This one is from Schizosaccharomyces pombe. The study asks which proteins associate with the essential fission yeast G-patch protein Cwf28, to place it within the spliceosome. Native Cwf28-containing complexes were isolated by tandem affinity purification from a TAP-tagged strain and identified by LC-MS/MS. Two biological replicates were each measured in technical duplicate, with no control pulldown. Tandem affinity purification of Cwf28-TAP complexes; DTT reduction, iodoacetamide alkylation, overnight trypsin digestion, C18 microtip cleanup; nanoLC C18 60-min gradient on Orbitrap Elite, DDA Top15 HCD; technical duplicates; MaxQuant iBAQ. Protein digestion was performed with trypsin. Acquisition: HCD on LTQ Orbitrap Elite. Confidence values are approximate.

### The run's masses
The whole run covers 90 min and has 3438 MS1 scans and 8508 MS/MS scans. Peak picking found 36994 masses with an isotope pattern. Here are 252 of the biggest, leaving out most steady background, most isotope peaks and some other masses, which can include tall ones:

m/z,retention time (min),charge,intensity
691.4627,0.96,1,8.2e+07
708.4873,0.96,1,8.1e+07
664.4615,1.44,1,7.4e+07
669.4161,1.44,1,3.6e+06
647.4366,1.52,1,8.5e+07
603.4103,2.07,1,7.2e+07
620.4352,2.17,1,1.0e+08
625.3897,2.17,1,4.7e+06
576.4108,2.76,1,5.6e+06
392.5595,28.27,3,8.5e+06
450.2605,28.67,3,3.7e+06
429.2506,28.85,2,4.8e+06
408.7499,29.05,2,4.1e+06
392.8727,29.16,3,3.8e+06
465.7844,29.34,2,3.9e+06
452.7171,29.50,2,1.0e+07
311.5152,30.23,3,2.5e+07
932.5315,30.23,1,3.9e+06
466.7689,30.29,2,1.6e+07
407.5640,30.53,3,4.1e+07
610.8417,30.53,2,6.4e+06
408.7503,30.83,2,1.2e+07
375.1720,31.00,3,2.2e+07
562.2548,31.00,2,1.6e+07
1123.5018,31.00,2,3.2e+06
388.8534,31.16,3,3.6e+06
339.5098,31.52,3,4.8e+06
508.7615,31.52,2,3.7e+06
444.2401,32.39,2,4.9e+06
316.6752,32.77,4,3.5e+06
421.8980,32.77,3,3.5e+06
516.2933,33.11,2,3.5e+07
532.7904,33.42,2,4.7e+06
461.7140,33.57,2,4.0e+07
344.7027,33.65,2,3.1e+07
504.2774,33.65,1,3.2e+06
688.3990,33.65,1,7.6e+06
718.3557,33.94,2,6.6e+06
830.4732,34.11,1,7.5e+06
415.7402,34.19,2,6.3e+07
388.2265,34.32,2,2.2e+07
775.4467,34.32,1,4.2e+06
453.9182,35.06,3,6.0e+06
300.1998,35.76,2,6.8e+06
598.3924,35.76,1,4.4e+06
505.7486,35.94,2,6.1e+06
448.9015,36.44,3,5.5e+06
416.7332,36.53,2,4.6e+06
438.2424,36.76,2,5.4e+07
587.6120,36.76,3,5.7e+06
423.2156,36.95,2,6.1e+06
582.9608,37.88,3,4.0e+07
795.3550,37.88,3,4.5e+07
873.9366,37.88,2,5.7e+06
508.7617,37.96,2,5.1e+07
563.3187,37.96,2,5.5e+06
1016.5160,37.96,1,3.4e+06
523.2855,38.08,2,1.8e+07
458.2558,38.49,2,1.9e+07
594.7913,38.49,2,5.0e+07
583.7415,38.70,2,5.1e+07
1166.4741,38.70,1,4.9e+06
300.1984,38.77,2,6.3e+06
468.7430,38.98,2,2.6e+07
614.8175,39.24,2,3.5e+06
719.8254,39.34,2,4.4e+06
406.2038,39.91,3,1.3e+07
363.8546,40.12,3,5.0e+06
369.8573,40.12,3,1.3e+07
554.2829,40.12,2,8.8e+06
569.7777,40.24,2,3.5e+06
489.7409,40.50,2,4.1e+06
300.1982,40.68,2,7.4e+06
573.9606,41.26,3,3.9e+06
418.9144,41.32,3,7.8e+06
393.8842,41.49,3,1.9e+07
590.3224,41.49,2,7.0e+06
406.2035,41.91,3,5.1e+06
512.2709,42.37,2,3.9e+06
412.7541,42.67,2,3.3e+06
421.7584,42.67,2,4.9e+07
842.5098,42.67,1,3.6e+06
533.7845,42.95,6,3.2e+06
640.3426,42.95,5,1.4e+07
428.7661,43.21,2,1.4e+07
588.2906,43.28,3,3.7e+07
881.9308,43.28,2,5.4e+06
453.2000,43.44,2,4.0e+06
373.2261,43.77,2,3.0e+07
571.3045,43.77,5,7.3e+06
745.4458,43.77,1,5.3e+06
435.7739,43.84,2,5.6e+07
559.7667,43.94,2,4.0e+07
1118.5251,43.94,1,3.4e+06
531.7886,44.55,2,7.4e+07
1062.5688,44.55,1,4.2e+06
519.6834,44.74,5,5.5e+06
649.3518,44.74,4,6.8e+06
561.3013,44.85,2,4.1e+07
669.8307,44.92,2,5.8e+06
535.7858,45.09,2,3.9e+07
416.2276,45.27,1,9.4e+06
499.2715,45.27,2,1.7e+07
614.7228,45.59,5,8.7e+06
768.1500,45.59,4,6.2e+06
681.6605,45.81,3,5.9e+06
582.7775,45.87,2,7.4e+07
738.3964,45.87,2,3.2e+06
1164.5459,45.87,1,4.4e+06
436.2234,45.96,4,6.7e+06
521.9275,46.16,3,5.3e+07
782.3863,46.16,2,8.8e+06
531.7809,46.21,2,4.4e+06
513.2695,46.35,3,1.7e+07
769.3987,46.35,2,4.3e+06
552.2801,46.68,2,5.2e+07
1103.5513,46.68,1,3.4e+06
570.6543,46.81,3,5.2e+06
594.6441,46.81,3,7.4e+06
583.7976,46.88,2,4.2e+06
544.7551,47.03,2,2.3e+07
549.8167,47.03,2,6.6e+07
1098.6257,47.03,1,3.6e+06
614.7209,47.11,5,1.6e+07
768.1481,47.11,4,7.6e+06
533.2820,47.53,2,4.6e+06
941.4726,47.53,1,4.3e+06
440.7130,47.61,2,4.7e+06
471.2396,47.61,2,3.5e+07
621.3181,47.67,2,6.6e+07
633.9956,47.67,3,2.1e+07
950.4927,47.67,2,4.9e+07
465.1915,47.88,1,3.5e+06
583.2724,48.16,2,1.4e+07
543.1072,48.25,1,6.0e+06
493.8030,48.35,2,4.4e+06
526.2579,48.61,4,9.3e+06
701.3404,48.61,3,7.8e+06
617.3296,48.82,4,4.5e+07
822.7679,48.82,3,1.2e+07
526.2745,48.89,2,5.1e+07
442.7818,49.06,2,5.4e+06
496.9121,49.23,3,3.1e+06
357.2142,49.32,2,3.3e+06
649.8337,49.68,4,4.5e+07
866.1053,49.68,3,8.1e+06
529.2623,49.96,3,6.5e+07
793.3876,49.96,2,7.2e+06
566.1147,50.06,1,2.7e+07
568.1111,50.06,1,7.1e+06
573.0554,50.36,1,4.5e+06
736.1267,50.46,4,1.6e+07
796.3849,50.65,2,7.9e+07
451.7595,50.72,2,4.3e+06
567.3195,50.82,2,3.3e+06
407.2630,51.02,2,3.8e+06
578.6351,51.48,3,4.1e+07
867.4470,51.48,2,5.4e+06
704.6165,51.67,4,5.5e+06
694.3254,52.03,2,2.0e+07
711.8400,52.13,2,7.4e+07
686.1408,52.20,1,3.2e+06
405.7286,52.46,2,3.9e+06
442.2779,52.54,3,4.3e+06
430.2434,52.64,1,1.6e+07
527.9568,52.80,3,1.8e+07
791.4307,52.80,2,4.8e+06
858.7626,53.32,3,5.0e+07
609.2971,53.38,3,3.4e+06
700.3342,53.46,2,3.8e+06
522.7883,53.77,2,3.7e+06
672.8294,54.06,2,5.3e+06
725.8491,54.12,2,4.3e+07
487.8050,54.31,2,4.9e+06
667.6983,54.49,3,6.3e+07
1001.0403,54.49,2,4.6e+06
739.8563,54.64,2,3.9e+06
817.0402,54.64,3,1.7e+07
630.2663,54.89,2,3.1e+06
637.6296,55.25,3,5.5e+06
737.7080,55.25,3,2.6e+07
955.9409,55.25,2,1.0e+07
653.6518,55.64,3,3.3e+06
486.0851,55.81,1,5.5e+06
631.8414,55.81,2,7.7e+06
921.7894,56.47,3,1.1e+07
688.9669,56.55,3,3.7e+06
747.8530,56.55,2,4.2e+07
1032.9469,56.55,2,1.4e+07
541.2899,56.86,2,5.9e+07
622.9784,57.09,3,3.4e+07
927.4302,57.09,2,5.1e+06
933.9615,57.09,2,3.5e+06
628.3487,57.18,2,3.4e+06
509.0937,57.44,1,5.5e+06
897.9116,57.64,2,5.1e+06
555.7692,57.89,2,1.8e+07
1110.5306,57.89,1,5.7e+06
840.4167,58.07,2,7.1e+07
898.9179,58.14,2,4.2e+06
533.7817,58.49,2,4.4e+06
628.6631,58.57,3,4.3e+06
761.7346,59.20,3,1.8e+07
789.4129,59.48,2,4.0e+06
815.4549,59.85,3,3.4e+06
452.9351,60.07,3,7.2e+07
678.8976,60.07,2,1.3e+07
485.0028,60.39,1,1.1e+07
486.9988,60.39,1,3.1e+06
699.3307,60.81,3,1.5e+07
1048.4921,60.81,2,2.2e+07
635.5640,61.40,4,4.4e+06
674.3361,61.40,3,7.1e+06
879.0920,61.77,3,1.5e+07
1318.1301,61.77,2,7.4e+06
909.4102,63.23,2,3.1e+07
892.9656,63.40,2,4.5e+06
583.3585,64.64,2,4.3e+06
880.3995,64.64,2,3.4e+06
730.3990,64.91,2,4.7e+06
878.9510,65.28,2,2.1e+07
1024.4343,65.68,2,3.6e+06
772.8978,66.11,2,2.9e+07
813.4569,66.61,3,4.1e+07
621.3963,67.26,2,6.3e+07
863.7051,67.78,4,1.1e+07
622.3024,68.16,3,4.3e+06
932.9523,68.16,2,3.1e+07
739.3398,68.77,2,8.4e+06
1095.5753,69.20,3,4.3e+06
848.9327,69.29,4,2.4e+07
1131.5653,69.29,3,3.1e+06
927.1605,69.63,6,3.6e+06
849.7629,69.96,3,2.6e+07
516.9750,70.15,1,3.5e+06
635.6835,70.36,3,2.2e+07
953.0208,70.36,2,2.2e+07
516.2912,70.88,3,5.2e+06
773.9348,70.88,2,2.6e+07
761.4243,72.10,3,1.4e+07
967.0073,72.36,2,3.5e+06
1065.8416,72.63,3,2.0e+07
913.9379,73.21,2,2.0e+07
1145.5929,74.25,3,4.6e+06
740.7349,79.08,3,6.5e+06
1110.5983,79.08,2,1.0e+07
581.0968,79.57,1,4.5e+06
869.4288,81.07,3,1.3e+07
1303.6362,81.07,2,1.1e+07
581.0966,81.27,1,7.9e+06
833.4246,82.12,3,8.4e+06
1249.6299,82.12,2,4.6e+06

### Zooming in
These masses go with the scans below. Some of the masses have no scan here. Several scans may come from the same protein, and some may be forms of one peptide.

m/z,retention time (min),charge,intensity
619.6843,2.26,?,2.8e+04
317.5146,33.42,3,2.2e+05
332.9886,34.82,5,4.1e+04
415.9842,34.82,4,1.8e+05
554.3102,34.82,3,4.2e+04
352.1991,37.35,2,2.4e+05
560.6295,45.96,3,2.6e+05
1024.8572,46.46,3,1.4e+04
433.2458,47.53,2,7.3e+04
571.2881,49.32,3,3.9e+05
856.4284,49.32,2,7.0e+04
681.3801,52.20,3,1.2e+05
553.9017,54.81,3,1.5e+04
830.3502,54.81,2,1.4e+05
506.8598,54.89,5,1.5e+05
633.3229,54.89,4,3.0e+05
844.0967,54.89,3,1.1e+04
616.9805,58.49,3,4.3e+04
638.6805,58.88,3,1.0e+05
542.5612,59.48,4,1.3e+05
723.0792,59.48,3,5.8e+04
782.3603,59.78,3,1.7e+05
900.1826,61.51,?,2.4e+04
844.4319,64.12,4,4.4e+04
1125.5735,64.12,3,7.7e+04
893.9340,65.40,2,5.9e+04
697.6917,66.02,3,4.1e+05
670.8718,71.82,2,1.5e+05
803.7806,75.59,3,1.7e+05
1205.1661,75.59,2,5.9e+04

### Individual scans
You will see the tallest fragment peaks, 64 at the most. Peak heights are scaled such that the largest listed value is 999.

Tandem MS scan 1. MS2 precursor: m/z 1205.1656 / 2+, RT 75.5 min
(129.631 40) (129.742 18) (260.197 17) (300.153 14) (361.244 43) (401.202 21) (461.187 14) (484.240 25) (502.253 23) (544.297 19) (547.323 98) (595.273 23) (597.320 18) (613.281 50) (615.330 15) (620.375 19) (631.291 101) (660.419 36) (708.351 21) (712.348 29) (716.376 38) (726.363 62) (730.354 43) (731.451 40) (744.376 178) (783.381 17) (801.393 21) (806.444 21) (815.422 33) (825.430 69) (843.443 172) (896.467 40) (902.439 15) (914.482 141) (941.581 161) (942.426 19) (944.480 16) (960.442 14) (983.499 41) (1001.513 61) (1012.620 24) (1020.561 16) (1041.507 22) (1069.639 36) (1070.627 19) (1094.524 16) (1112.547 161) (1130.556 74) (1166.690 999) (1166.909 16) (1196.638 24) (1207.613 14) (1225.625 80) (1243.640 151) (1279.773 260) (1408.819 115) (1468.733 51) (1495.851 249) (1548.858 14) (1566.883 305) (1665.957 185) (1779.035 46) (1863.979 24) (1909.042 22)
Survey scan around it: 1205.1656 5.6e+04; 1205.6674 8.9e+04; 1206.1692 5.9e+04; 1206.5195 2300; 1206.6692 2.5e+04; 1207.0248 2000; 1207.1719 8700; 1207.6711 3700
Plausible peptides:
  GLETTEIVASELPGAPIAIWTLK, firm, 99%
Annotation: 1166.69 = y11, 1566.88 = y15, 1279.77 = y12, 1495.85 = y14, 1665.96 = y16, 744.38 = b7, 843.44 = b8, 941.58 = y8, 1112.55 = b11-18, 1243.64 = b12, 914.48 = b9, 1408.82 = y13, 631.29 = b6, 547.32 = y4, 1225.63 = b12-18, 1130.56 = b11, 825.43 = b8-18, 726.36 = b7-18, 1001.51 = b10, 613.28 = b6-18, 1779.04 = y17, 361.24 = y3, 983.50 = b10-18, 896.47 = b9-18, 731.45 = y6, 1069.64 = y10, 484.24 = b5-18, 1012.62 = y9, 502.25 = b5, 401.20 = b4, 260.20 = y2, 461.19 = internal ETTE, 300.15 = b3

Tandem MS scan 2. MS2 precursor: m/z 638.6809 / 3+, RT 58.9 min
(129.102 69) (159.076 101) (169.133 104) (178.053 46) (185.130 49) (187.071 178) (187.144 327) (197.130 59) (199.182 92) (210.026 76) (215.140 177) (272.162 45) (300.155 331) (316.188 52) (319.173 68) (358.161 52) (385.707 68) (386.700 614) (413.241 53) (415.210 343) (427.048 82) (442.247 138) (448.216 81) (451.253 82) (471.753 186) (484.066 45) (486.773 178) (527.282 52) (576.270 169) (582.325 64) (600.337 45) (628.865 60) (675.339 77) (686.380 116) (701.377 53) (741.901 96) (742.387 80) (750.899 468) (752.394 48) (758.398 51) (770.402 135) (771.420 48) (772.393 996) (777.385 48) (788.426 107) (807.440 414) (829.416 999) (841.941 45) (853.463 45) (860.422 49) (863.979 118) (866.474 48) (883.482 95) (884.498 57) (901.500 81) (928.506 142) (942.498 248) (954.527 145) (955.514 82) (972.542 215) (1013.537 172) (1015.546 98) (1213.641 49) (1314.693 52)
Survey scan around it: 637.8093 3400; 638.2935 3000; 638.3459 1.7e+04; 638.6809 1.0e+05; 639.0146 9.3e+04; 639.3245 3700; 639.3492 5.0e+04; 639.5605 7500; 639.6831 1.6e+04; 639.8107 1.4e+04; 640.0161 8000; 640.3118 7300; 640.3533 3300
Plausible peptides:
  TLTANVTSLALGPVQEGSR, firm, 99%
Annotation: 829.42 = y8, 772.39 = y7, 386.70 = y7^2, 415.21 = y8^2, 187.14 = a2, 942.50 = y9, 972.54 = b10, 471.75 = y9^2, 187.07 = internal EG, 215.14 = b2, 1013.54 = y10, 576.27 = y5, 954.53 = b10-18, 770.40 = b8-18, 788.43 = b8, 159.08 = internal EG-28, 883.48 = b9-18, 955.51 = b10-17, 448.22 = y4, 901.50 = b9, 675.34 = y6, 319.17 = y3, 582.33 = b6-18, 197.13 = b2-18, 701.38 = b7, 316.19 = b3, 1314.69 = y13, 1213.64 = y12, 185.13 = internal LA, 272.16 = internal SLA, 600.34 = b6, 841.94 = y17-17^2

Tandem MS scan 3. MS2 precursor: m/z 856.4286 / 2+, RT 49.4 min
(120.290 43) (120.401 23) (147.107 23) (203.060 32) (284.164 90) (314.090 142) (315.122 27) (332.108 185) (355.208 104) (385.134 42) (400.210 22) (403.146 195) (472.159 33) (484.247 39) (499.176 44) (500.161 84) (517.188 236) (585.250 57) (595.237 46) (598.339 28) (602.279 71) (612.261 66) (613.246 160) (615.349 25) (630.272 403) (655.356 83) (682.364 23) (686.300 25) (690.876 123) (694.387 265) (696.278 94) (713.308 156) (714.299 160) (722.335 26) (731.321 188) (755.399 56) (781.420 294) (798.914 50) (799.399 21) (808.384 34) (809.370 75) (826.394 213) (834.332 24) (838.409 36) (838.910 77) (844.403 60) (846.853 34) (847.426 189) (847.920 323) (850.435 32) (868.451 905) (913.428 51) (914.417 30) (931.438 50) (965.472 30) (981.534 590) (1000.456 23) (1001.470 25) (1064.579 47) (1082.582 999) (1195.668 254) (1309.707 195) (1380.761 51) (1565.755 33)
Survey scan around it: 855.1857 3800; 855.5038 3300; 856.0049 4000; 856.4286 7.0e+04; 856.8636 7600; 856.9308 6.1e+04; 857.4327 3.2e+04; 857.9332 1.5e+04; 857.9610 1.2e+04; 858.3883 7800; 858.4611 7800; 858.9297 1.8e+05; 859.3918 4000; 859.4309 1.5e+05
Plausible peptides:
  DSEANLTISSPLEAHK, firm, 99%
Annotation: 1082.58 = y10, 868.45 = y8, 981.53 = y9, 630.27 = b6, 847.92 = precursor-17^2, 781.42 = y7, 694.39 = y6, 1195.67 = y11, 517.19 = b5, 826.39 = b8-18, 1309.71 = y12, 403.15 = b4, 847.43 = precursor-18^2, 731.32 = b7, 332.11 = b3, 613.25 = b6-17, 714.30 = b7-17, 713.31 = b7-18, 690.88 = y13^2, 355.21 = y3, 500.16 = b5-17, 655.36 = y12^2, 602.28 = a6, 612.26 = b6-18, 844.40 = b8, 755.40 = y14^2, 913.43 = b9-18, 798.91 = y15^2, 931.44 = b9, 1064.58 = y10-18, 499.18 = b5-18, 385.13 = b4-18, 484.25 = y4, 1565.76 = b15, 850.44 = y8-18, 914.42 = b9-17, 598.34 = y11^2, 682.36 = y13-17^2, 1000.46 = b10-18

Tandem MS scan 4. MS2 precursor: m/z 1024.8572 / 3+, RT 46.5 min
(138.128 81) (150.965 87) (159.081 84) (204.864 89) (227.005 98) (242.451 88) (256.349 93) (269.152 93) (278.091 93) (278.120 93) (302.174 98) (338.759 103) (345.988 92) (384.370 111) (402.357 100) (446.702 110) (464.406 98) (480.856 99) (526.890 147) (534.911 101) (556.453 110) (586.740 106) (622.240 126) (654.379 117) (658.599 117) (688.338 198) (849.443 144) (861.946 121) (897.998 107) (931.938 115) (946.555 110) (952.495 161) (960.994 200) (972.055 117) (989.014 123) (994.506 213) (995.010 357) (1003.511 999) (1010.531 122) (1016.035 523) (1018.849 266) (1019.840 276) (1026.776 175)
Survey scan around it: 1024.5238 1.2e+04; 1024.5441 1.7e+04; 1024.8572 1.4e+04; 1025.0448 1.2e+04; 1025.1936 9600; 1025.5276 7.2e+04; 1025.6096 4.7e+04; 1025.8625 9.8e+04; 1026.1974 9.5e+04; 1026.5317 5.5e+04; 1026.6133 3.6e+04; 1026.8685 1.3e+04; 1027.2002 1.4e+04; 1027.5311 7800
Plausible peptides: none found

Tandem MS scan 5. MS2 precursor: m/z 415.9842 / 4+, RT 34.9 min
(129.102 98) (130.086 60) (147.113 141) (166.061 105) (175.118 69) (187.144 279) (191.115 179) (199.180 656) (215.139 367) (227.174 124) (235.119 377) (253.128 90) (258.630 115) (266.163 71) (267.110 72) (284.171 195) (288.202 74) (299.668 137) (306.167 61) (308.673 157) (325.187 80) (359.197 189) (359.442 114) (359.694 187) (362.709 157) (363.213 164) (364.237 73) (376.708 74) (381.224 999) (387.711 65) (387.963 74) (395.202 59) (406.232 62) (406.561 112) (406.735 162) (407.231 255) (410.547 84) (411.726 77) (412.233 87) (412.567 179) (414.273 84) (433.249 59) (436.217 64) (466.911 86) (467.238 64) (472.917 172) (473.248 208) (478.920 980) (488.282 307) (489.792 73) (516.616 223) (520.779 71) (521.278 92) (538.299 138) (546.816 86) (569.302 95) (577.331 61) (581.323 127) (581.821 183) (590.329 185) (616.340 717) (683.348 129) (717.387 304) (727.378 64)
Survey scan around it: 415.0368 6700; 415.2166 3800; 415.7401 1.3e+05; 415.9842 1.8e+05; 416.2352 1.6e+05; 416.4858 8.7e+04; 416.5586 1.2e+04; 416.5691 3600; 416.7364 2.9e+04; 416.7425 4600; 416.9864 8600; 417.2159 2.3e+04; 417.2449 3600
Plausible peptides:
  LIHEKPFLNSTPHK, firm, 99%
Annotation: 381.22 = y3, 478.92 = y12^3, 199.18 = a2, 235.12 = internal PH, 516.62 = y13^3, 284.17 = y2, 359.69 = y12^4 isotope, 590.33 = b10^2, 581.82 = b10-17^2, 191.12 = y3^2, 363.21 = y3-18, 147.11 = y1, 538.30 = b9-17^2, 683.35 = y6, 581.32 = b10-18^2, 227.17 = b2, 359.44 = y12^4, 129.10 = y1-18, 569.30 = y5, 521.28 = y9^2 isotope, 546.82 = b9^2, 411.73 = precursor-17^4, 387.96 = y13^4 isotope, 364.24 = b3, 489.79 = b8^2, 267.11 = internal HE, 520.78 = y9^2, 266.16 = y2-18, 387.71 = y13^4, 130.09 = y1-17, 433.25 = b7^2, 395.20 = internal HEK

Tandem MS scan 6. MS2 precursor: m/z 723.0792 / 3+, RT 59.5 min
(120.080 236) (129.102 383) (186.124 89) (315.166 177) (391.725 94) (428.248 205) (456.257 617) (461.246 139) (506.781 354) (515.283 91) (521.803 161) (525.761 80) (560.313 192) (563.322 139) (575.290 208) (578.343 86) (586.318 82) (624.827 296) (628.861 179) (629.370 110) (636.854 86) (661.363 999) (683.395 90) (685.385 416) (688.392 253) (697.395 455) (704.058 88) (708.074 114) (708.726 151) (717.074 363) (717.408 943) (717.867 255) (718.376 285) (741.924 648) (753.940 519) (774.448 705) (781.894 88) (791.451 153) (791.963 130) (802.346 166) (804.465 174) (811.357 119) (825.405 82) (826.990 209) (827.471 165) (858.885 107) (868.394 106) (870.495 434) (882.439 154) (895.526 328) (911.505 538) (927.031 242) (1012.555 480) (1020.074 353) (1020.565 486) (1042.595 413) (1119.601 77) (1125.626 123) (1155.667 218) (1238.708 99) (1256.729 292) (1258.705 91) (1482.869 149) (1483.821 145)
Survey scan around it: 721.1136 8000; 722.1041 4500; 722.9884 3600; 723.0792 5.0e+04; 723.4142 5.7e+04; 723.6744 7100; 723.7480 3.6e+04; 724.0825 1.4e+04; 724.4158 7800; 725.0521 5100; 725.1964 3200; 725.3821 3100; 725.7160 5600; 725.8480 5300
Plausible peptides:
  KGELSAVPLFITHITVQASR, firm, 99%
Annotation: 661.36 = y6, 717.41 = precursor-17^3, 774.45 = y7, 741.92 = y13^2, 456.26 = y8^2, 911.51 = y8, 753.94 = b14^2, 1012.56 = y9, 697.40 = b13^2, 870.50 = y16^2, 685.39 = b7, 1042.60 = b10, 717.07 = precursor-18^3, 506.78 = y9^2, 1020.07 = y19^2, 895.53 = b9, 1256.73 = b12, 688.39 = b13-18^2, 927.03 = y17^2, 120.08 = F immonium, 1155.67 = b11, 826.99 = y15^2, 428.25 = b4, 560.31 = y5, 628.86 = b12^2, 315.17 = b3, 804.47 = b15^2, 521.80 = b10^2, 791.45 = y14^2, 563.32 = y10^2, 461.25 = y4, 1125.63 = y10, 1238.71 = b12-18, 391.73 = b8^2, 515.28 = b5, 186.12 = b2, 578.34 = b11^2, 636.85 = y11^2, 586.32 = b6

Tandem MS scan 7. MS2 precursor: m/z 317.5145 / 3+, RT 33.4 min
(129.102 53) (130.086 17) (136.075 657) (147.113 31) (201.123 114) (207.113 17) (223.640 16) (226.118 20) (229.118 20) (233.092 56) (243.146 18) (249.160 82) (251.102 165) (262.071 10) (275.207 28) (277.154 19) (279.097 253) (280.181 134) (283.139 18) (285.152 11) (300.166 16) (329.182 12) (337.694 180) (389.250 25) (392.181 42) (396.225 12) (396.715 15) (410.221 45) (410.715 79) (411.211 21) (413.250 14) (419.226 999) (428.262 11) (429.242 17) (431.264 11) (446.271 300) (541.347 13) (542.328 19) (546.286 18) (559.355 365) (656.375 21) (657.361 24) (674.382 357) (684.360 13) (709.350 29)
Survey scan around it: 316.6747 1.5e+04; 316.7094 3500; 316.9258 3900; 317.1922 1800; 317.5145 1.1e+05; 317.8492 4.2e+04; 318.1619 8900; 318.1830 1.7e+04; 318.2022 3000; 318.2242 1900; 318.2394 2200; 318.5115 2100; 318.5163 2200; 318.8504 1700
Plausible peptides:
  IYDLGNKK, firm, 99%
Annotation: 419.23 = y7^2, 136.08 = Y immonium, 559.36 = y5, 674.38 = y6, 446.27 = y4, 279.10 = internal YD, 337.69 = y6^2, 251.10 = internal YD-28, 280.18 = y5^2, 201.12 = internal DL-28, 249.16 = a2, 410.72 = y7-17^2, 129.10 = y1-18, 410.22 = y7-18^2, 392.18 = b3, 147.11 = y1, 275.21 = y2, 389.25 = y3, 657.36 = y6-17, 656.38 = y6-18, 229.12 = internal DL, 277.15 = b2, 542.33 = y5-17, 243.15 = internal NK, 429.24 = y4-17, 130.09 = y1-17, 223.64 = y4^2, 300.17 = internal GNK, 413.25 = internal LGNK, 329.18 = y6-17^2, 428.26 = y4-18

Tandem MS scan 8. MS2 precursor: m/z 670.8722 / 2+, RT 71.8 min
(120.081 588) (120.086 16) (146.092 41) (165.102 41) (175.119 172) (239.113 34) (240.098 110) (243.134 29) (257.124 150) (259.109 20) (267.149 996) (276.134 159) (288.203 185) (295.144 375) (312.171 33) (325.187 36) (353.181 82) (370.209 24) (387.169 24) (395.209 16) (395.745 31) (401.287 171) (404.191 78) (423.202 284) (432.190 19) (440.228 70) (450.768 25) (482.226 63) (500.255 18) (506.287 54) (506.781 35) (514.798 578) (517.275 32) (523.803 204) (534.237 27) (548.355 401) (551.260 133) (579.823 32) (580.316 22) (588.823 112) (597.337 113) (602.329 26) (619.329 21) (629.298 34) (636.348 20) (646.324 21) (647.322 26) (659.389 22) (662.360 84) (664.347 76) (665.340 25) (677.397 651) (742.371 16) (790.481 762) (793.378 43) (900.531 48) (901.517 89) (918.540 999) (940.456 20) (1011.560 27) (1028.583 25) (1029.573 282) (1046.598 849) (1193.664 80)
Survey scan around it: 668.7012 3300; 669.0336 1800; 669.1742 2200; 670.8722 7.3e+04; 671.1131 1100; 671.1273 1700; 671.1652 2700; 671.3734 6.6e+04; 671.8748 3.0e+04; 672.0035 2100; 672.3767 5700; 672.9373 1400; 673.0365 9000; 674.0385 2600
Plausible peptides:
  FFQQLEFLLR, firm, 99%
Annotation: 918.54 = y7, 267.15 = a2, 1046.60 = y8, 790.48 = y6, 677.40 = y5, 120.08 = F immonium, 514.80 = y8-18^2, 548.36 = y4, 295.14 = b2, 423.20 = b3, 1029.57 = y8-17, 523.80 = y8^2, 288.20 = y2, 175.12 = y1, 401.29 = y3, 276.13 = internal FQ, 257.12 = internal QQ, 551.26 = b4, 597.34 = y9^2, 588.82 = y9-17^2, 901.52 = y7-17, 662.36 = precursor-17^2, 1193.66 = y9, 404.19 = internal FQQ, 664.35 = b5, 900.53 = y7-18, 517.28 = internal FQQL, 395.75 = y6^2, 243.13 = internal LE, 534.24 = b4-17, 647.32 = b5-17, 1028.58 = y8-18, 450.77 = y7-18^2, 370.21 = internal QQL, 659.39 = y5-18, 636.35 = a5, 940.46 = b7, 395.21 = a3

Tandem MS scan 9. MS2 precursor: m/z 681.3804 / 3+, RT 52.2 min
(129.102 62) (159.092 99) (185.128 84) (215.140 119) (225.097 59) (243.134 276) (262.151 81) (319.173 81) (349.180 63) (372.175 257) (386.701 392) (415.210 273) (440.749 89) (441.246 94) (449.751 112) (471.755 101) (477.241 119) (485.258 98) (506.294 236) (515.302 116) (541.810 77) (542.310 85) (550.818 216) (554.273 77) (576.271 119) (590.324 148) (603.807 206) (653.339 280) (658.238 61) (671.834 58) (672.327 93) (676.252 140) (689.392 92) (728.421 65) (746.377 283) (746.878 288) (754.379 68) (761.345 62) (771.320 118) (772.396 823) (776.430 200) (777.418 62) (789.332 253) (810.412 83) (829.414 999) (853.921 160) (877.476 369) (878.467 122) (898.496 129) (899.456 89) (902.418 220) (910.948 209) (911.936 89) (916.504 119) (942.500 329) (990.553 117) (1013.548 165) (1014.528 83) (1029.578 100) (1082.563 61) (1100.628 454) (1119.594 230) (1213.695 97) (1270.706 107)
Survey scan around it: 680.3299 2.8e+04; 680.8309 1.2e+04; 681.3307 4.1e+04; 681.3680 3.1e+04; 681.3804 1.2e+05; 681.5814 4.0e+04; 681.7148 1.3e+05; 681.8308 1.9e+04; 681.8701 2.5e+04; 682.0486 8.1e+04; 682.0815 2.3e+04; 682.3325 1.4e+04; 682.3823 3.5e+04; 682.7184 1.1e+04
Compared with scan 2, this peptide measures about 128.10 Da heavier. Shared peaks include that scan's y5, y7, y7^2, y8, y8^2, y9, y9^2 and y10. Moved by the same mass: scan 2's b6 to 728.42 (b7 here), b8 to 916.50 (b9 here), b9 to 1029.58 (b10 here), b10 to 1100.63 (b11 here).
Plausible peptides:
  KTLTANVTSLALGPVQEGSR, good, 90%
Annotation: 829.41 = y8, 772.40 = y7, 1100.63 = b11, 386.70 = y7^2, 942.50 = y9, 415.21 = y8^2, 506.29 = b10-18^2, 550.82 = b11^2, 1013.55 = y10, 898.50 = b9-18, 215.14 = internal TL, 576.27 = y5, 916.50 = b9, 515.30 = b10^2, 449.75 = b9-18^2, 471.76 = y9^2, 1029.58 = b10, 1213.70 = b12, 542.31 = b11-17^2, 185.13 = internal LA, 319.17 = y3, 262.15 = y2, 541.81 = b11-18^2, 754.38 = y7-18, 728.42 = b7
Probable co-eluting peptide: IEELTSVIQSSR, charge 2, m/z 681.37; its peaks: 243.13 = b2, 349.18 = y3, 372.18 = b3, 477.24 = y4, 485.26 = b4, 590.32 = y5, 689.39 = y6, 877.48 = y8, 990.55 = y9, 1119.59 = y10

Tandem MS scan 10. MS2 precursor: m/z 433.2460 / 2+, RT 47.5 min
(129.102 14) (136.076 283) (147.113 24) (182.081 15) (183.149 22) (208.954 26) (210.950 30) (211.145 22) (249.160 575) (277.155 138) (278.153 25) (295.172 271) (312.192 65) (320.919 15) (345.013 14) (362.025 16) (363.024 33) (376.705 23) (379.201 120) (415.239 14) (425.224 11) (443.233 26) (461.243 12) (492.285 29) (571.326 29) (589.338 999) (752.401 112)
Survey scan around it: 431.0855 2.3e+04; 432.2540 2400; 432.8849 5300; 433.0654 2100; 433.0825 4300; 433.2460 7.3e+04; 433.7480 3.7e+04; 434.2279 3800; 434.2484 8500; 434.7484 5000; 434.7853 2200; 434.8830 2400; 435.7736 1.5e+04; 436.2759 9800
Plausible peptides:
  IYPITMK, firm, 99%
Annotation: 589.34 = y5, 249.16 = a2, 136.08 = Y immonium, 295.17 = y5^2, 277.16 = b2, 379.20 = y3, 752.40 = y6, 312.19 = internal PIT, 492.29 = y4, 571.33 = y5-18, 443.23 = internal PITM, 278.15 = y2, 147.11 = y1, 376.71 = y6^2, 211.15 = internal PI, 183.15 = internal PI-28, 129.10 = y1-18

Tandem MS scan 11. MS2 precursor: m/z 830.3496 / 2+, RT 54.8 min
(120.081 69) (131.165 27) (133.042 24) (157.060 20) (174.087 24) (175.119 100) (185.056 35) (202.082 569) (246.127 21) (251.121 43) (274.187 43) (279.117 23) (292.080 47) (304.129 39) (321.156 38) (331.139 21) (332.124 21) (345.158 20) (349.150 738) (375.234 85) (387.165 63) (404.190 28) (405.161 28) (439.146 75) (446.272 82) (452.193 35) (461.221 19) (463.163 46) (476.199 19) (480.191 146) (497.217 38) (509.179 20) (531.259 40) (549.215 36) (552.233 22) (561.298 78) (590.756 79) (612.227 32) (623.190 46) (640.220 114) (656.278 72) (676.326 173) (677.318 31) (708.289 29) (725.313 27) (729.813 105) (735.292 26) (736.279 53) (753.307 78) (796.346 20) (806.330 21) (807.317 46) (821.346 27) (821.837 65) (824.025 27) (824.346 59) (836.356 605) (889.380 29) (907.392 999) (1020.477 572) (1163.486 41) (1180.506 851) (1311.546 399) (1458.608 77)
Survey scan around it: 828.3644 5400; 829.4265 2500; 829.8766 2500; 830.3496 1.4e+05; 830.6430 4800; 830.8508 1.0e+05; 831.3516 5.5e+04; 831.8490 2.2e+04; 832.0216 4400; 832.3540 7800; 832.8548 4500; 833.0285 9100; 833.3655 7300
Plausible peptides:
  SNFMC[+57.0215]LAC[+57.0215]DDATVR, firm, 99%
Annotation: 907.39 = y8, 1180.51 = y10, 349.15 = b3, 836.36 = y7, 1020.48 = y9, 202.08 = b2, 1311.55 = y11, 676.33 = y6, 480.19 = b4, 640.22 = b5, 729.81 = y12^2, 175.12 = y1, 375.23 = y3, 446.27 = y4, 590.76 = y10^2, 753.31 = b6, 561.30 = y5, 1458.61 = y12, 439.15 = internal FMC[+57.0215], 656.28 = y11^2, 120.08 = F immonium, 821.84 = precursor-17^2, 824.35 = b7, 736.28 = b6-17, 292.08 = internal MC[+57.0215], 463.16 = b4-17, 807.32 = b7-17, 623.19 = b5-17, 251.12 = internal FM-28, 274.19 = y2, 1163.49 = y10-17, 321.16 = a3, 185.06 = b2-17, 452.19 = a4, 612.23 = a5, 889.38 = y8-18, 405.16 = internal MC[+57.0215]L, 821.35 = precursor-18^2, 725.31 = a6, 735.29 = b6-18, 174.09 = a2, 133.04 = C(cam) immonium, 279.12 = internal FM, 552.23 = internal FMC[+57.0215]L, 806.33 = b7-18, 332.12 = b3-17, 331.14 = b3-18, 796.35 = a7, 345.16 = internal C[+57.0215]LA, 476.20 = internal MC[+57.0215]LA

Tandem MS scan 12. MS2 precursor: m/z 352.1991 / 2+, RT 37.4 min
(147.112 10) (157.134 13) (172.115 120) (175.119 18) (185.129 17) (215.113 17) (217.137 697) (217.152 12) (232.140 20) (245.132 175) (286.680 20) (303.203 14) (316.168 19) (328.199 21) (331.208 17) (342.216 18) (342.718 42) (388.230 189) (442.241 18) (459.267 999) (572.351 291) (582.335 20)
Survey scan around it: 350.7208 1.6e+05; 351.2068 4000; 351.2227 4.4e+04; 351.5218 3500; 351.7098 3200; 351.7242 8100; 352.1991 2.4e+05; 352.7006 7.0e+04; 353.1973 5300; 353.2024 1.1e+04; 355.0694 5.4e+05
Plausible peptides:
  MLAGVGR, firm, 99%
Annotation: 459.27 = y5, 217.14 = a2, 572.35 = y6, 388.23 = y4, 245.13 = b2, 286.68 = y6^2, 232.14 = y2, 316.17 = b3, 442.24 = y5-17, 175.12 = y1, 185.13 = internal LA, 215.11 = y2-17, 331.21 = y3, 157.13 = internal LA-28

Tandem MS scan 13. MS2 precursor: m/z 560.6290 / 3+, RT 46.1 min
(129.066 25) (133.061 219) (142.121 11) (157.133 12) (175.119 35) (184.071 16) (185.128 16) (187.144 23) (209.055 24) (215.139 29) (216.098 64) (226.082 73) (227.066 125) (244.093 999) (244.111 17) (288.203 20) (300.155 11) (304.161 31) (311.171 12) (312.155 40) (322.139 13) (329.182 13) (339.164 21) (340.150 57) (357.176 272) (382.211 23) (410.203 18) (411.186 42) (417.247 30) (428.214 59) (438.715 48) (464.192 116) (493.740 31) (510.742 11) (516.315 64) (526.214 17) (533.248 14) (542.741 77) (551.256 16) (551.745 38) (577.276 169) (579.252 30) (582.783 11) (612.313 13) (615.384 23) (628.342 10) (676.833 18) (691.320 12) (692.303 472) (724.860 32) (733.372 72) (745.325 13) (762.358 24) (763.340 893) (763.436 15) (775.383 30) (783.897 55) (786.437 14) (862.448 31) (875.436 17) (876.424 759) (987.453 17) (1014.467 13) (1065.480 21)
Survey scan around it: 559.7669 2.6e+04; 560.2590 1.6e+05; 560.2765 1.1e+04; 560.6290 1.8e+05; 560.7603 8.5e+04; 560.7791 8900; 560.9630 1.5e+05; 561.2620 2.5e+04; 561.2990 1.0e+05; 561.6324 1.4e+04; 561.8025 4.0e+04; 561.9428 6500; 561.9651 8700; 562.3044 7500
Plausible peptides:
  LTIEHDGQGNVVELR, firm, 99%
Annotation: 876.42 = b8-18, 733.37 = y13^2, 516.32 = y4, 783.90 = y14^2, 438.72 = b8-18^2, 175.12 = y1, 724.86 = y13-17^2, 775.38 = y14-17^2, 417.25 = y3, 215.14 = b2, 187.14 = a2, 615.38 = y5, 1065.48 = b10, 288.20 = y2, 676.83 = y12^2, 533.25 = b10^2, 786.44 = y7, 612.31 = y11^2, 582.78 = b11^2

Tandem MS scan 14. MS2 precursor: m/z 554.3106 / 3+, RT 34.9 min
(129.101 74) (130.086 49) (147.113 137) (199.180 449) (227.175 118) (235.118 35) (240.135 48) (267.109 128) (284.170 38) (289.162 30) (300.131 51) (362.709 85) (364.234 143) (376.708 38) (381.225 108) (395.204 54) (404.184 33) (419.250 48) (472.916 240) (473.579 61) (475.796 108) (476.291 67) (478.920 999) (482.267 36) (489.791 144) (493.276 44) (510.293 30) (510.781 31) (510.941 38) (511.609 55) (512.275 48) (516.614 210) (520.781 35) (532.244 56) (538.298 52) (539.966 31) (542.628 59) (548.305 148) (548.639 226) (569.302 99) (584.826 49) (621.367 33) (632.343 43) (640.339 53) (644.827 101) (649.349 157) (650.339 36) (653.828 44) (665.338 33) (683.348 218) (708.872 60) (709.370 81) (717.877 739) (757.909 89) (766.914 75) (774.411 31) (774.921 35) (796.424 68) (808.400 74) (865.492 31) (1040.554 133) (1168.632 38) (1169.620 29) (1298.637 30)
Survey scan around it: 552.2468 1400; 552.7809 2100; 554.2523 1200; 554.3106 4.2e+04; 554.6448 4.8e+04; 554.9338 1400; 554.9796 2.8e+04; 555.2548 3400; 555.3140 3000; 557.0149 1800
Same neutral mass as scan 5, in a different charge state and at about the same time. The peaks in common include scan 5's y1, y2, y3, y5, y6, y9^2, y12^3 and y13^3.
Plausible peptides:
  LIHEKPFLNSTPHK, firm, 99%
Annotation: 478.92 = y12^3, 717.88 = y12^2, 199.18 = a2, 548.64 = precursor-17^3, 683.35 = y6, 516.61 = y13^3, 649.35 = y11^2, 548.31 = precursor-18^3, 489.79 = b8^2, 364.23 = b3, 147.11 = y1, 1040.55 = y9, 267.11 = internal HE, 227.18 = b2, 381.23 = y3, 569.30 = y5, 757.91 = b13^2, 709.37 = y12-17^2, 129.10 = y1-18, 796.42 = y7, 708.87 = y12-18^2, 395.20 = internal HEK, 640.34 = y11-18^2, 538.30 = b9-17^2, 584.83 = y10^2, 130.09 = y1-17, 493.28 = b4, 632.34 = b11-17^2, 284.17 = y2, 1168.63 = y10, 482.27 = y4, 520.78 = y9^2, 235.12 = internal PH, 621.37 = b5, 665.34 = y6-18, 865.49 = b7, 774.41 = y13^2

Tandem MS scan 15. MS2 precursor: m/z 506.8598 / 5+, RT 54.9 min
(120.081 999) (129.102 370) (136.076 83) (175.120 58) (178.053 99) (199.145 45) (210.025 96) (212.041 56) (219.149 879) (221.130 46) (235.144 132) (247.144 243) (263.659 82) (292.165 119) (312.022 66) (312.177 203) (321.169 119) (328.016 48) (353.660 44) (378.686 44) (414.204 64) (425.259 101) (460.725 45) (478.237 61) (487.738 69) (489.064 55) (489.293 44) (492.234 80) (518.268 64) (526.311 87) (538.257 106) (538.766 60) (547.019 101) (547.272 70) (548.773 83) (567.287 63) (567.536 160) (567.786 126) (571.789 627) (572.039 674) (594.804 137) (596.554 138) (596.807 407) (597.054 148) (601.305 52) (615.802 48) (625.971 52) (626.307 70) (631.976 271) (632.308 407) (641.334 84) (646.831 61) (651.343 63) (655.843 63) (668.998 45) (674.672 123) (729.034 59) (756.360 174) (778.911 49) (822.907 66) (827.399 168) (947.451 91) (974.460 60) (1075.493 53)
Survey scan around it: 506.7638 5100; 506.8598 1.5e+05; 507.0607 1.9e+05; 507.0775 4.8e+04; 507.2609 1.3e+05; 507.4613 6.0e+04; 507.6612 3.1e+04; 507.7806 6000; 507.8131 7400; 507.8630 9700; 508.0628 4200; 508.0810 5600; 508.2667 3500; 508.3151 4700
Plausible peptides:
  FVVYKPEDNHLLTFADDTIHR, firm, 99%
Annotation: 120.08 = F immonium, 219.15 = a2, 632.31 = y16^3 isotope, 631.98 = y16^3, 247.14 = b2, 312.18 = y2, 756.36 = y6, 827.40 = y7, 594.80 = y10^2, 674.67 = y17^3, 292.17 = internal YK, 321.17 = y5^2, 538.26 = y9^2, 425.26 = y3, 947.45 = y16^2, 526.31 = y4, 641.33 = y5, 136.08 = Y immonium, 263.66 = y4^2, 487.74 = y8^2, 518.27 = y13^3, 414.20 = y7^2, 651.34 = y11^2, 974.46 = y8, 729.03 = y18^3, 175.12 = y1, 1075.49 = b9-17, 778.91 = b13^2, 669.00 = b17^3, 199.15 = internal VV, 378.69 = y6^2

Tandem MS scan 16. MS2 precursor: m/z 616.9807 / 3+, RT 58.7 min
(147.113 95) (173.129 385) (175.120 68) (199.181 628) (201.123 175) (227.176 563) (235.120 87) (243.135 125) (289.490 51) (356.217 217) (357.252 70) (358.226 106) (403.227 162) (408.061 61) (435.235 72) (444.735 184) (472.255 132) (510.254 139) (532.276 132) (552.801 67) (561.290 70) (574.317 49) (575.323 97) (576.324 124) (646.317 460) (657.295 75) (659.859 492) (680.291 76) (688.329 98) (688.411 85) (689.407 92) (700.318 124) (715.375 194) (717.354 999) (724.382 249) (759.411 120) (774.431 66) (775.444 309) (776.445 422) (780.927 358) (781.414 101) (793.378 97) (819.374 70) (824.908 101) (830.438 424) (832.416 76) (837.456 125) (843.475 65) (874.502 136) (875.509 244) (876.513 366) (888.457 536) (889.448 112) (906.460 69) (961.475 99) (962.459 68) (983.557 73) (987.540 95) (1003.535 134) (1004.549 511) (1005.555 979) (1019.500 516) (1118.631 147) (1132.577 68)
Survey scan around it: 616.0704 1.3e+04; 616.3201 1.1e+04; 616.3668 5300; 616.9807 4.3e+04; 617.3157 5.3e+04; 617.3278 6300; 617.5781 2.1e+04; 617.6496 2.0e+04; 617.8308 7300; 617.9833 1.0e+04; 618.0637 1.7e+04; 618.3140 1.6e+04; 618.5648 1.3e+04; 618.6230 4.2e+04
Plausible peptides:
  SLPHPVQEMIANELDR, firm, 99%
Annotation: 717.35 = y6, 888.46 = b8, 1019.50 = b9, 646.32 = y5, 830.44 = y7, 173.13 = a2, 444.74 = b8^2, 201.12 = b2, 403.23 = y3, 510.25 = b9^2, 532.28 = y4, 700.32 = y6-17, 759.41 = b7, 824.91 = y14^2, 961.48 = y8, 435.24 = b4, 1132.58 = b10, 175.12 = y1

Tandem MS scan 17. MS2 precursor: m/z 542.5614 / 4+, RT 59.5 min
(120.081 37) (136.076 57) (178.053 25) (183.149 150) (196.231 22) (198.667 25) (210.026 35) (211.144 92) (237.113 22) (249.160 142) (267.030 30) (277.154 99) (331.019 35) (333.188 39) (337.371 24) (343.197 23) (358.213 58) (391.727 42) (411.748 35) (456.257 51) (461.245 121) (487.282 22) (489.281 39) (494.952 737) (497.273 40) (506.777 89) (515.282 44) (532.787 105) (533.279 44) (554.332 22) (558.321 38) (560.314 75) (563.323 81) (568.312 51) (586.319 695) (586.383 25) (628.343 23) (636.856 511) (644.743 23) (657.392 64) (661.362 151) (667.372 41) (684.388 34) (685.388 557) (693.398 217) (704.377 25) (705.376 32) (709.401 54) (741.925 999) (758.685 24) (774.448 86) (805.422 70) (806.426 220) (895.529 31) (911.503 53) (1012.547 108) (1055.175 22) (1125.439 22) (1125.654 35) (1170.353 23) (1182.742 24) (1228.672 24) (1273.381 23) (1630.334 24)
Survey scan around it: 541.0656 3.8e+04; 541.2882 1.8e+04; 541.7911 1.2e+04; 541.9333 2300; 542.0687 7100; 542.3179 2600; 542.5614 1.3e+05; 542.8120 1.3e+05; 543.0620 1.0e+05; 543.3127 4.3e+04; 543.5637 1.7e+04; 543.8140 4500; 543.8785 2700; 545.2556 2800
The same neutral mass as scan 6, at another charge and at about the same time. Shared peaks include scan 6's y7, y8, y8^2, y9, y9^2, y10^2, y11^2 and y13^2.
Plausible peptides:
  KGELSAVPLFITHITVQASR, firm, 99%
Annotation: 741.93 = y13^2, 494.95 = y13^3, 586.32 = b6, 685.39 = b7, 636.86 = y11^2, 693.40 = y12^2, 661.36 = y6, 183.15 = internal PL-28, 461.25 = y4, 1012.55 = y9, 211.14 = internal PL, 506.78 = y9^2, 774.45 = y7, 563.32 = y10^2, 560.31 = y5, 657.39 = a7, 358.21 = internal PLF, 709.40 = internal PLFITH, 911.50 = y8, 568.31 = b6-18, 456.26 = y8^2, 515.28 = b5, 391.73 = b8^2, 667.37 = b7-18, 497.27 = b5-18, 333.19 = y3, 558.32 = a6, 120.08 = F immonium, 684.39 = y12-18^2, 895.53 = b9, 343.20 = b7^2, 628.34 = y11-17^2

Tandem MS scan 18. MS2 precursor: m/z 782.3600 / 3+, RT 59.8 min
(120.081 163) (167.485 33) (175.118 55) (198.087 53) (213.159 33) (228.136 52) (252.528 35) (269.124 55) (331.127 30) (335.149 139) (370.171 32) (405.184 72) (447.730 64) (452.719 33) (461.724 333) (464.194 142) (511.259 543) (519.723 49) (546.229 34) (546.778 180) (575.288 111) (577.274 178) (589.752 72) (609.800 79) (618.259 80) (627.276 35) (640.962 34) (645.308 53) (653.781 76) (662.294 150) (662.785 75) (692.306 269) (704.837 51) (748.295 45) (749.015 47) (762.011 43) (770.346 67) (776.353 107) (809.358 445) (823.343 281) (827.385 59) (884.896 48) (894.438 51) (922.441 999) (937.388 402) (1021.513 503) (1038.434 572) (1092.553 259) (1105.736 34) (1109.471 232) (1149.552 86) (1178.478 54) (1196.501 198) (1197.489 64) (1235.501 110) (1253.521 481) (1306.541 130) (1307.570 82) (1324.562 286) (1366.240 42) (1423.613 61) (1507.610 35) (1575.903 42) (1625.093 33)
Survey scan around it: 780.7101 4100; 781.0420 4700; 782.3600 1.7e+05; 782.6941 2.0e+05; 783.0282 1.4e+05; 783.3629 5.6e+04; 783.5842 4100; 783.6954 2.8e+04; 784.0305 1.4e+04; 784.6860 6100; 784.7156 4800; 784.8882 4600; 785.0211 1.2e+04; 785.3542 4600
Plausible peptides:
  NRDEFFLVAGSATNMDLEC[+57.0215]R, firm, 99%
Annotation: 922.44 = b7, 1038.43 = y8, 511.26 = b8^2, 1021.51 = b8, 1253.52 = y11, 809.36 = b6, 937.39 = y7, 461.72 = b7^2, 1324.56 = y12, 823.34 = y6, 692.31 = y5, 1092.55 = b9, 1109.47 = y9, 1196.50 = y10, 546.78 = b9^2, 577.27 = y4, 120.08 = F immonium, 662.29 = b5, 464.19 = y3, 335.15 = y2, 1306.54 = y12-18, 575.29 = b10^2, 1235.50 = y11-18, 776.35 = precursor-18^3, 1149.55 = b10, 618.26 = y11-18^2, 609.80 = b11-18^2, 653.78 = y12-18^2, 662.79 = y12^2, 589.75 = y10-18^2, 405.18 = b6^2, 1423.61 = y13, 827.39 = b15^2, 175.12 = y1, 1178.48 = y10-18, 645.31 = b12-18^2, 228.14 = internal VAG, 704.84 = b13^2, 519.72 = y8^2, 884.90 = b16^2, 627.28 = y11^2, 546.23 = y9-18^2, 452.72 = b7-18^2, 213.16 = internal LV

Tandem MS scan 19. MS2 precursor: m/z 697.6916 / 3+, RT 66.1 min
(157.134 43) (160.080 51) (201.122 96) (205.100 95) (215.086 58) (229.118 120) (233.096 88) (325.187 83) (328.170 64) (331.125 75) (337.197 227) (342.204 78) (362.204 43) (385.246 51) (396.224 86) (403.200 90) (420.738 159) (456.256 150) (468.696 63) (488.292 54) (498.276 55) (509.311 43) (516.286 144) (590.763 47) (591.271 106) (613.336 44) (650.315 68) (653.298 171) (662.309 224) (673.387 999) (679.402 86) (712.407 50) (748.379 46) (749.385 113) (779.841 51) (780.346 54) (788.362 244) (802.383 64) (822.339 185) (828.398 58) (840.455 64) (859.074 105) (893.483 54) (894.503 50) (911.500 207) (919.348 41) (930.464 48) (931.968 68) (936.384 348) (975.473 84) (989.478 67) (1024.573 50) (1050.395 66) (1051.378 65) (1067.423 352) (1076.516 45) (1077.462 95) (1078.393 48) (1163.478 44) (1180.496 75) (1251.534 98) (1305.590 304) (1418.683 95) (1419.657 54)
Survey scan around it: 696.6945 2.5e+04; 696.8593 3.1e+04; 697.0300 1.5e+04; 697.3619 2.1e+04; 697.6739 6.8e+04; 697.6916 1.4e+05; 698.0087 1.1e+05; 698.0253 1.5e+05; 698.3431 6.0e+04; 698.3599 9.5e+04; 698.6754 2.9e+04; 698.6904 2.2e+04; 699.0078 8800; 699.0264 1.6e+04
Plausible peptides:
  LDLMAHFFTNDIPTSLQK, good, 90%
Annotation: 673.39 = y6, 1305.59 = b11, 337.20 = y6^2, 653.30 = b11^2, 229.12 = b2, 201.12 = a2, 1418.68 = b12, 975.47 = b8, 342.20 = b3, 331.13 = internal TND, 931.97 = y16^2, 989.48 = y17^2, 828.40 = b7, 1076.52 = b9

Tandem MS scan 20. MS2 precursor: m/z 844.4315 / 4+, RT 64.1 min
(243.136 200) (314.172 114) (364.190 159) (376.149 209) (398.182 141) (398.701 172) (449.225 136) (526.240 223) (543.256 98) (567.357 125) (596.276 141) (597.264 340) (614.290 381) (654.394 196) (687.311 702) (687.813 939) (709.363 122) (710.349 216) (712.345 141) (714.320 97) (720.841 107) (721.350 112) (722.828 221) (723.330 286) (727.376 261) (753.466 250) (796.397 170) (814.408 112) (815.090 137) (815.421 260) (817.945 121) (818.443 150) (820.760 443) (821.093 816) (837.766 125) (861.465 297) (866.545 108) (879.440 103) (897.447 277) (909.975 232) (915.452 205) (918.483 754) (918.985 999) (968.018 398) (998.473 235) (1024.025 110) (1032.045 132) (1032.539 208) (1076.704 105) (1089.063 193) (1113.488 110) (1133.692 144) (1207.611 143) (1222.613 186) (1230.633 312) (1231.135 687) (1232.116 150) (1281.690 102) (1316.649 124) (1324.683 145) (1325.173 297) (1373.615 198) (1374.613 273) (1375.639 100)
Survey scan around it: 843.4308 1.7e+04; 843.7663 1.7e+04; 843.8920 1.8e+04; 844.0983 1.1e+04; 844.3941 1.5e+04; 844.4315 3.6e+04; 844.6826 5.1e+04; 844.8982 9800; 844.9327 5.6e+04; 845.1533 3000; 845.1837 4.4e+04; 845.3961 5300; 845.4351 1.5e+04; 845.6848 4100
Plausible peptides:
  QAASANAISTPWNQVNSNSANDGPLIVSAVLHK, firm, 99%
Annotation: 918.99 = y18^2 isotope, 821.09 = y23^3 isotope, 918.48 = y18^2, 1231.14 = y23^2 isotope, 820.76 = y23^3, 968.02 = y19^2, 614.29 = b7, 597.26 = b7-17, 1230.63 = y23^2, 861.47 = y17^2, 1325.17 = y25^2 isotope, 897.45 = b10-18, 727.38 = b8, 753.47 = y7, 909.98 = y18-17^2, 526.24 = internal PWNQ, 710.35 = b8-17, 1032.54 = y20^2 isotope, 915.45 = b10, 654.39 = y6, 1089.06 = y21^2, 796.40 = b9-18, 818.44 = y16^2 isotope, 1324.68 = y25^2, 1133.69 = y11, 398.18 = internal PWN, 596.28 = b7-18, 1032.05 = y20^2, 567.36 = y5, 709.36 = b8-18, 817.95 = y16^2, 814.41 = b9, 866.55 = y8, 543.26 = b6

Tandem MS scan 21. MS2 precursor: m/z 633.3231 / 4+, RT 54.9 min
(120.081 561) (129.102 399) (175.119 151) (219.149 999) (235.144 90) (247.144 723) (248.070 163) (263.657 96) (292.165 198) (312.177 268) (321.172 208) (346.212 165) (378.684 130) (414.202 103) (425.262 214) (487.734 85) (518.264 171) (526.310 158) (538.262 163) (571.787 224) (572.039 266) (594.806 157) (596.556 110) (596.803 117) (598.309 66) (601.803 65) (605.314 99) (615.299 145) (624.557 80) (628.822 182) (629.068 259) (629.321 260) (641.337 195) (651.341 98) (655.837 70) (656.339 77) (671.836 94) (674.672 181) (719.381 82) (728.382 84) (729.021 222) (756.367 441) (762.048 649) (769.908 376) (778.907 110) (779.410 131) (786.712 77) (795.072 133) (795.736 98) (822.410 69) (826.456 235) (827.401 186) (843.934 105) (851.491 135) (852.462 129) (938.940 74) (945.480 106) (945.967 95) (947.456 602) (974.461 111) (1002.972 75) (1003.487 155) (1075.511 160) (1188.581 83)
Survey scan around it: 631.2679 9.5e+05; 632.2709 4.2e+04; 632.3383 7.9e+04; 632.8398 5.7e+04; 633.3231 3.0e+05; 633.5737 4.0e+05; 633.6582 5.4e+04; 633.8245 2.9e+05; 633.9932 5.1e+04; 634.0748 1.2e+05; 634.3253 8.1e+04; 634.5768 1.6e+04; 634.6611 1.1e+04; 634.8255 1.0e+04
Same neutral mass as scan 15, in a different charge state and at about the same time. The peaks in common include scan 15's y8^2, y9^2, y10^2, y11^2, y13^3, y16^2, y17^3 and y18^3.
Plausible peptides:
  FVVYKPEDNHLLTFADDTIHR, firm, 99%
Annotation: 219.15 = a2, 247.14 = b2, 762.05 = y19^3, 947.46 = y16^2, 120.08 = F immonium, 756.37 = y6, 769.91 = b13-18^2, 312.18 = y2, 572.04 = y19^4 isotope, 629.32 = precursor-17^4 isotope, 629.07 = precursor-17^4, 571.79 = y19^4, 729.02 = y18^3, 425.26 = y3, 321.17 = y5^2, 292.17 = internal YK, 641.34 = y5, 827.40 = y7, 628.82 = precursor-18^4, 674.67 = y17^3, 518.26 = y13^3, 346.21 = b3, 538.26 = y9^2, 1075.51 = y9, 526.31 = y4, 594.81 = y10^2, 175.12 = y1, 615.30 = b10^2, 795.07 = y20^3, 779.41 = b13^2 isotope, 378.68 = y6^2, 596.80 = y20^4 isotope, 974.46 = y8, 596.56 = y20^4, 778.91 = b13^2, 945.48 = b16^2, 843.93 = b14-17^2, 414.20 = y7^2, 651.34 = y11^2, 263.66 = y4^2, 671.84 = b11^2, 487.73 = y8^2, 728.38 = b12^2, 1188.58 = y10, 719.38 = b12-18^2, 1002.97 = b17^2, 938.94 = y16-17^2

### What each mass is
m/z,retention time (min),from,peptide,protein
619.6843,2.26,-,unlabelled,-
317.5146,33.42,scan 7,IYDLGNKK,prp12
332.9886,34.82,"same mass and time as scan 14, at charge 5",LIHEKPFLNSTPHK,prp12
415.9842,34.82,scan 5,LIHEKPFLNSTPHK,prp12
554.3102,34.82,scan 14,LIHEKPFLNSTPHK,prp12
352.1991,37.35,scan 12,MLAGVGR,prp12
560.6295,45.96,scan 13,LTIEHDGQGNVVELR,prp12
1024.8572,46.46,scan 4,unlabelled,-
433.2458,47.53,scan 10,IYPITMK,prp12
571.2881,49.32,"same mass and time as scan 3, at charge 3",DSEANLTISSPLEAHK,prp12
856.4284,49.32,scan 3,DSEANLTISSPLEAHK,prp12
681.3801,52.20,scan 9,KTLTANVTSLALGPVQEGSR,prp12
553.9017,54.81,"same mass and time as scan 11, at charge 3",SNFMC[+57.0215]LAC[+57.0215]DDATVR,prp12
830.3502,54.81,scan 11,SNFMC[+57.0215]LAC[+57.0215]DDATVR,prp12
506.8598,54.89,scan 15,FVVYKPEDNHLLTFADDTIHR,prp12
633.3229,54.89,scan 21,FVVYKPEDNHLLTFADDTIHR,prp12
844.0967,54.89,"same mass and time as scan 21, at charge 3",FVVYKPEDNHLLTFADDTIHR,prp12
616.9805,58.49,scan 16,SLPHPVQEMIANELDR,prp12
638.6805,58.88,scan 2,TLTANVTSLALGPVQEGSR,prp12
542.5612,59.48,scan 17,KGELSAVPLFITHITVQASR,prp12
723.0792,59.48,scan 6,KGELSAVPLFITHITVQASR,prp12
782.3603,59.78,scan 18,NRDEFFLVAGSATNMDLEC[+57.0215]R,prp12
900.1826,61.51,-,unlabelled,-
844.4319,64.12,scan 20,QAASANAISTPWNQVNSNSANDGPLIVSAVLHK,prp12
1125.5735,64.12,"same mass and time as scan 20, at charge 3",QAASANAISTPWNQVNSNSANDGPLIVSAVLHK,prp12
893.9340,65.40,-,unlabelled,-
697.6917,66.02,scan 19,LDLMAHFFTNDIPTSLQK,prp12
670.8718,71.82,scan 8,FFQQLEFLLR,prp12
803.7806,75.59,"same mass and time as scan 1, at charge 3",GLETTEIVASELPGAPIAIWTLK,prp12
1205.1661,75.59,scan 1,GLETTEIVASELPGAPIAIWTLK,prp12

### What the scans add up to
- Scans 1, 2, 3, 5, 6, 7, 8, 9, 10, 11, 12, 13, 14, 15, 16, 17, 18, 19, 20 and 21: 17 peptides of Pre-mRNA-splicing factor prp12 (prp12, Q9UTT2). These scans cover residues 153-168, 280-312, 331-345, 466-488, 609-628, 630-643, 719-725, 889-908, 949-955, 959-966, 970-989, 1001-1021, 1065-1096, 1130-1139 and 1174-1189 of its 1206 residues.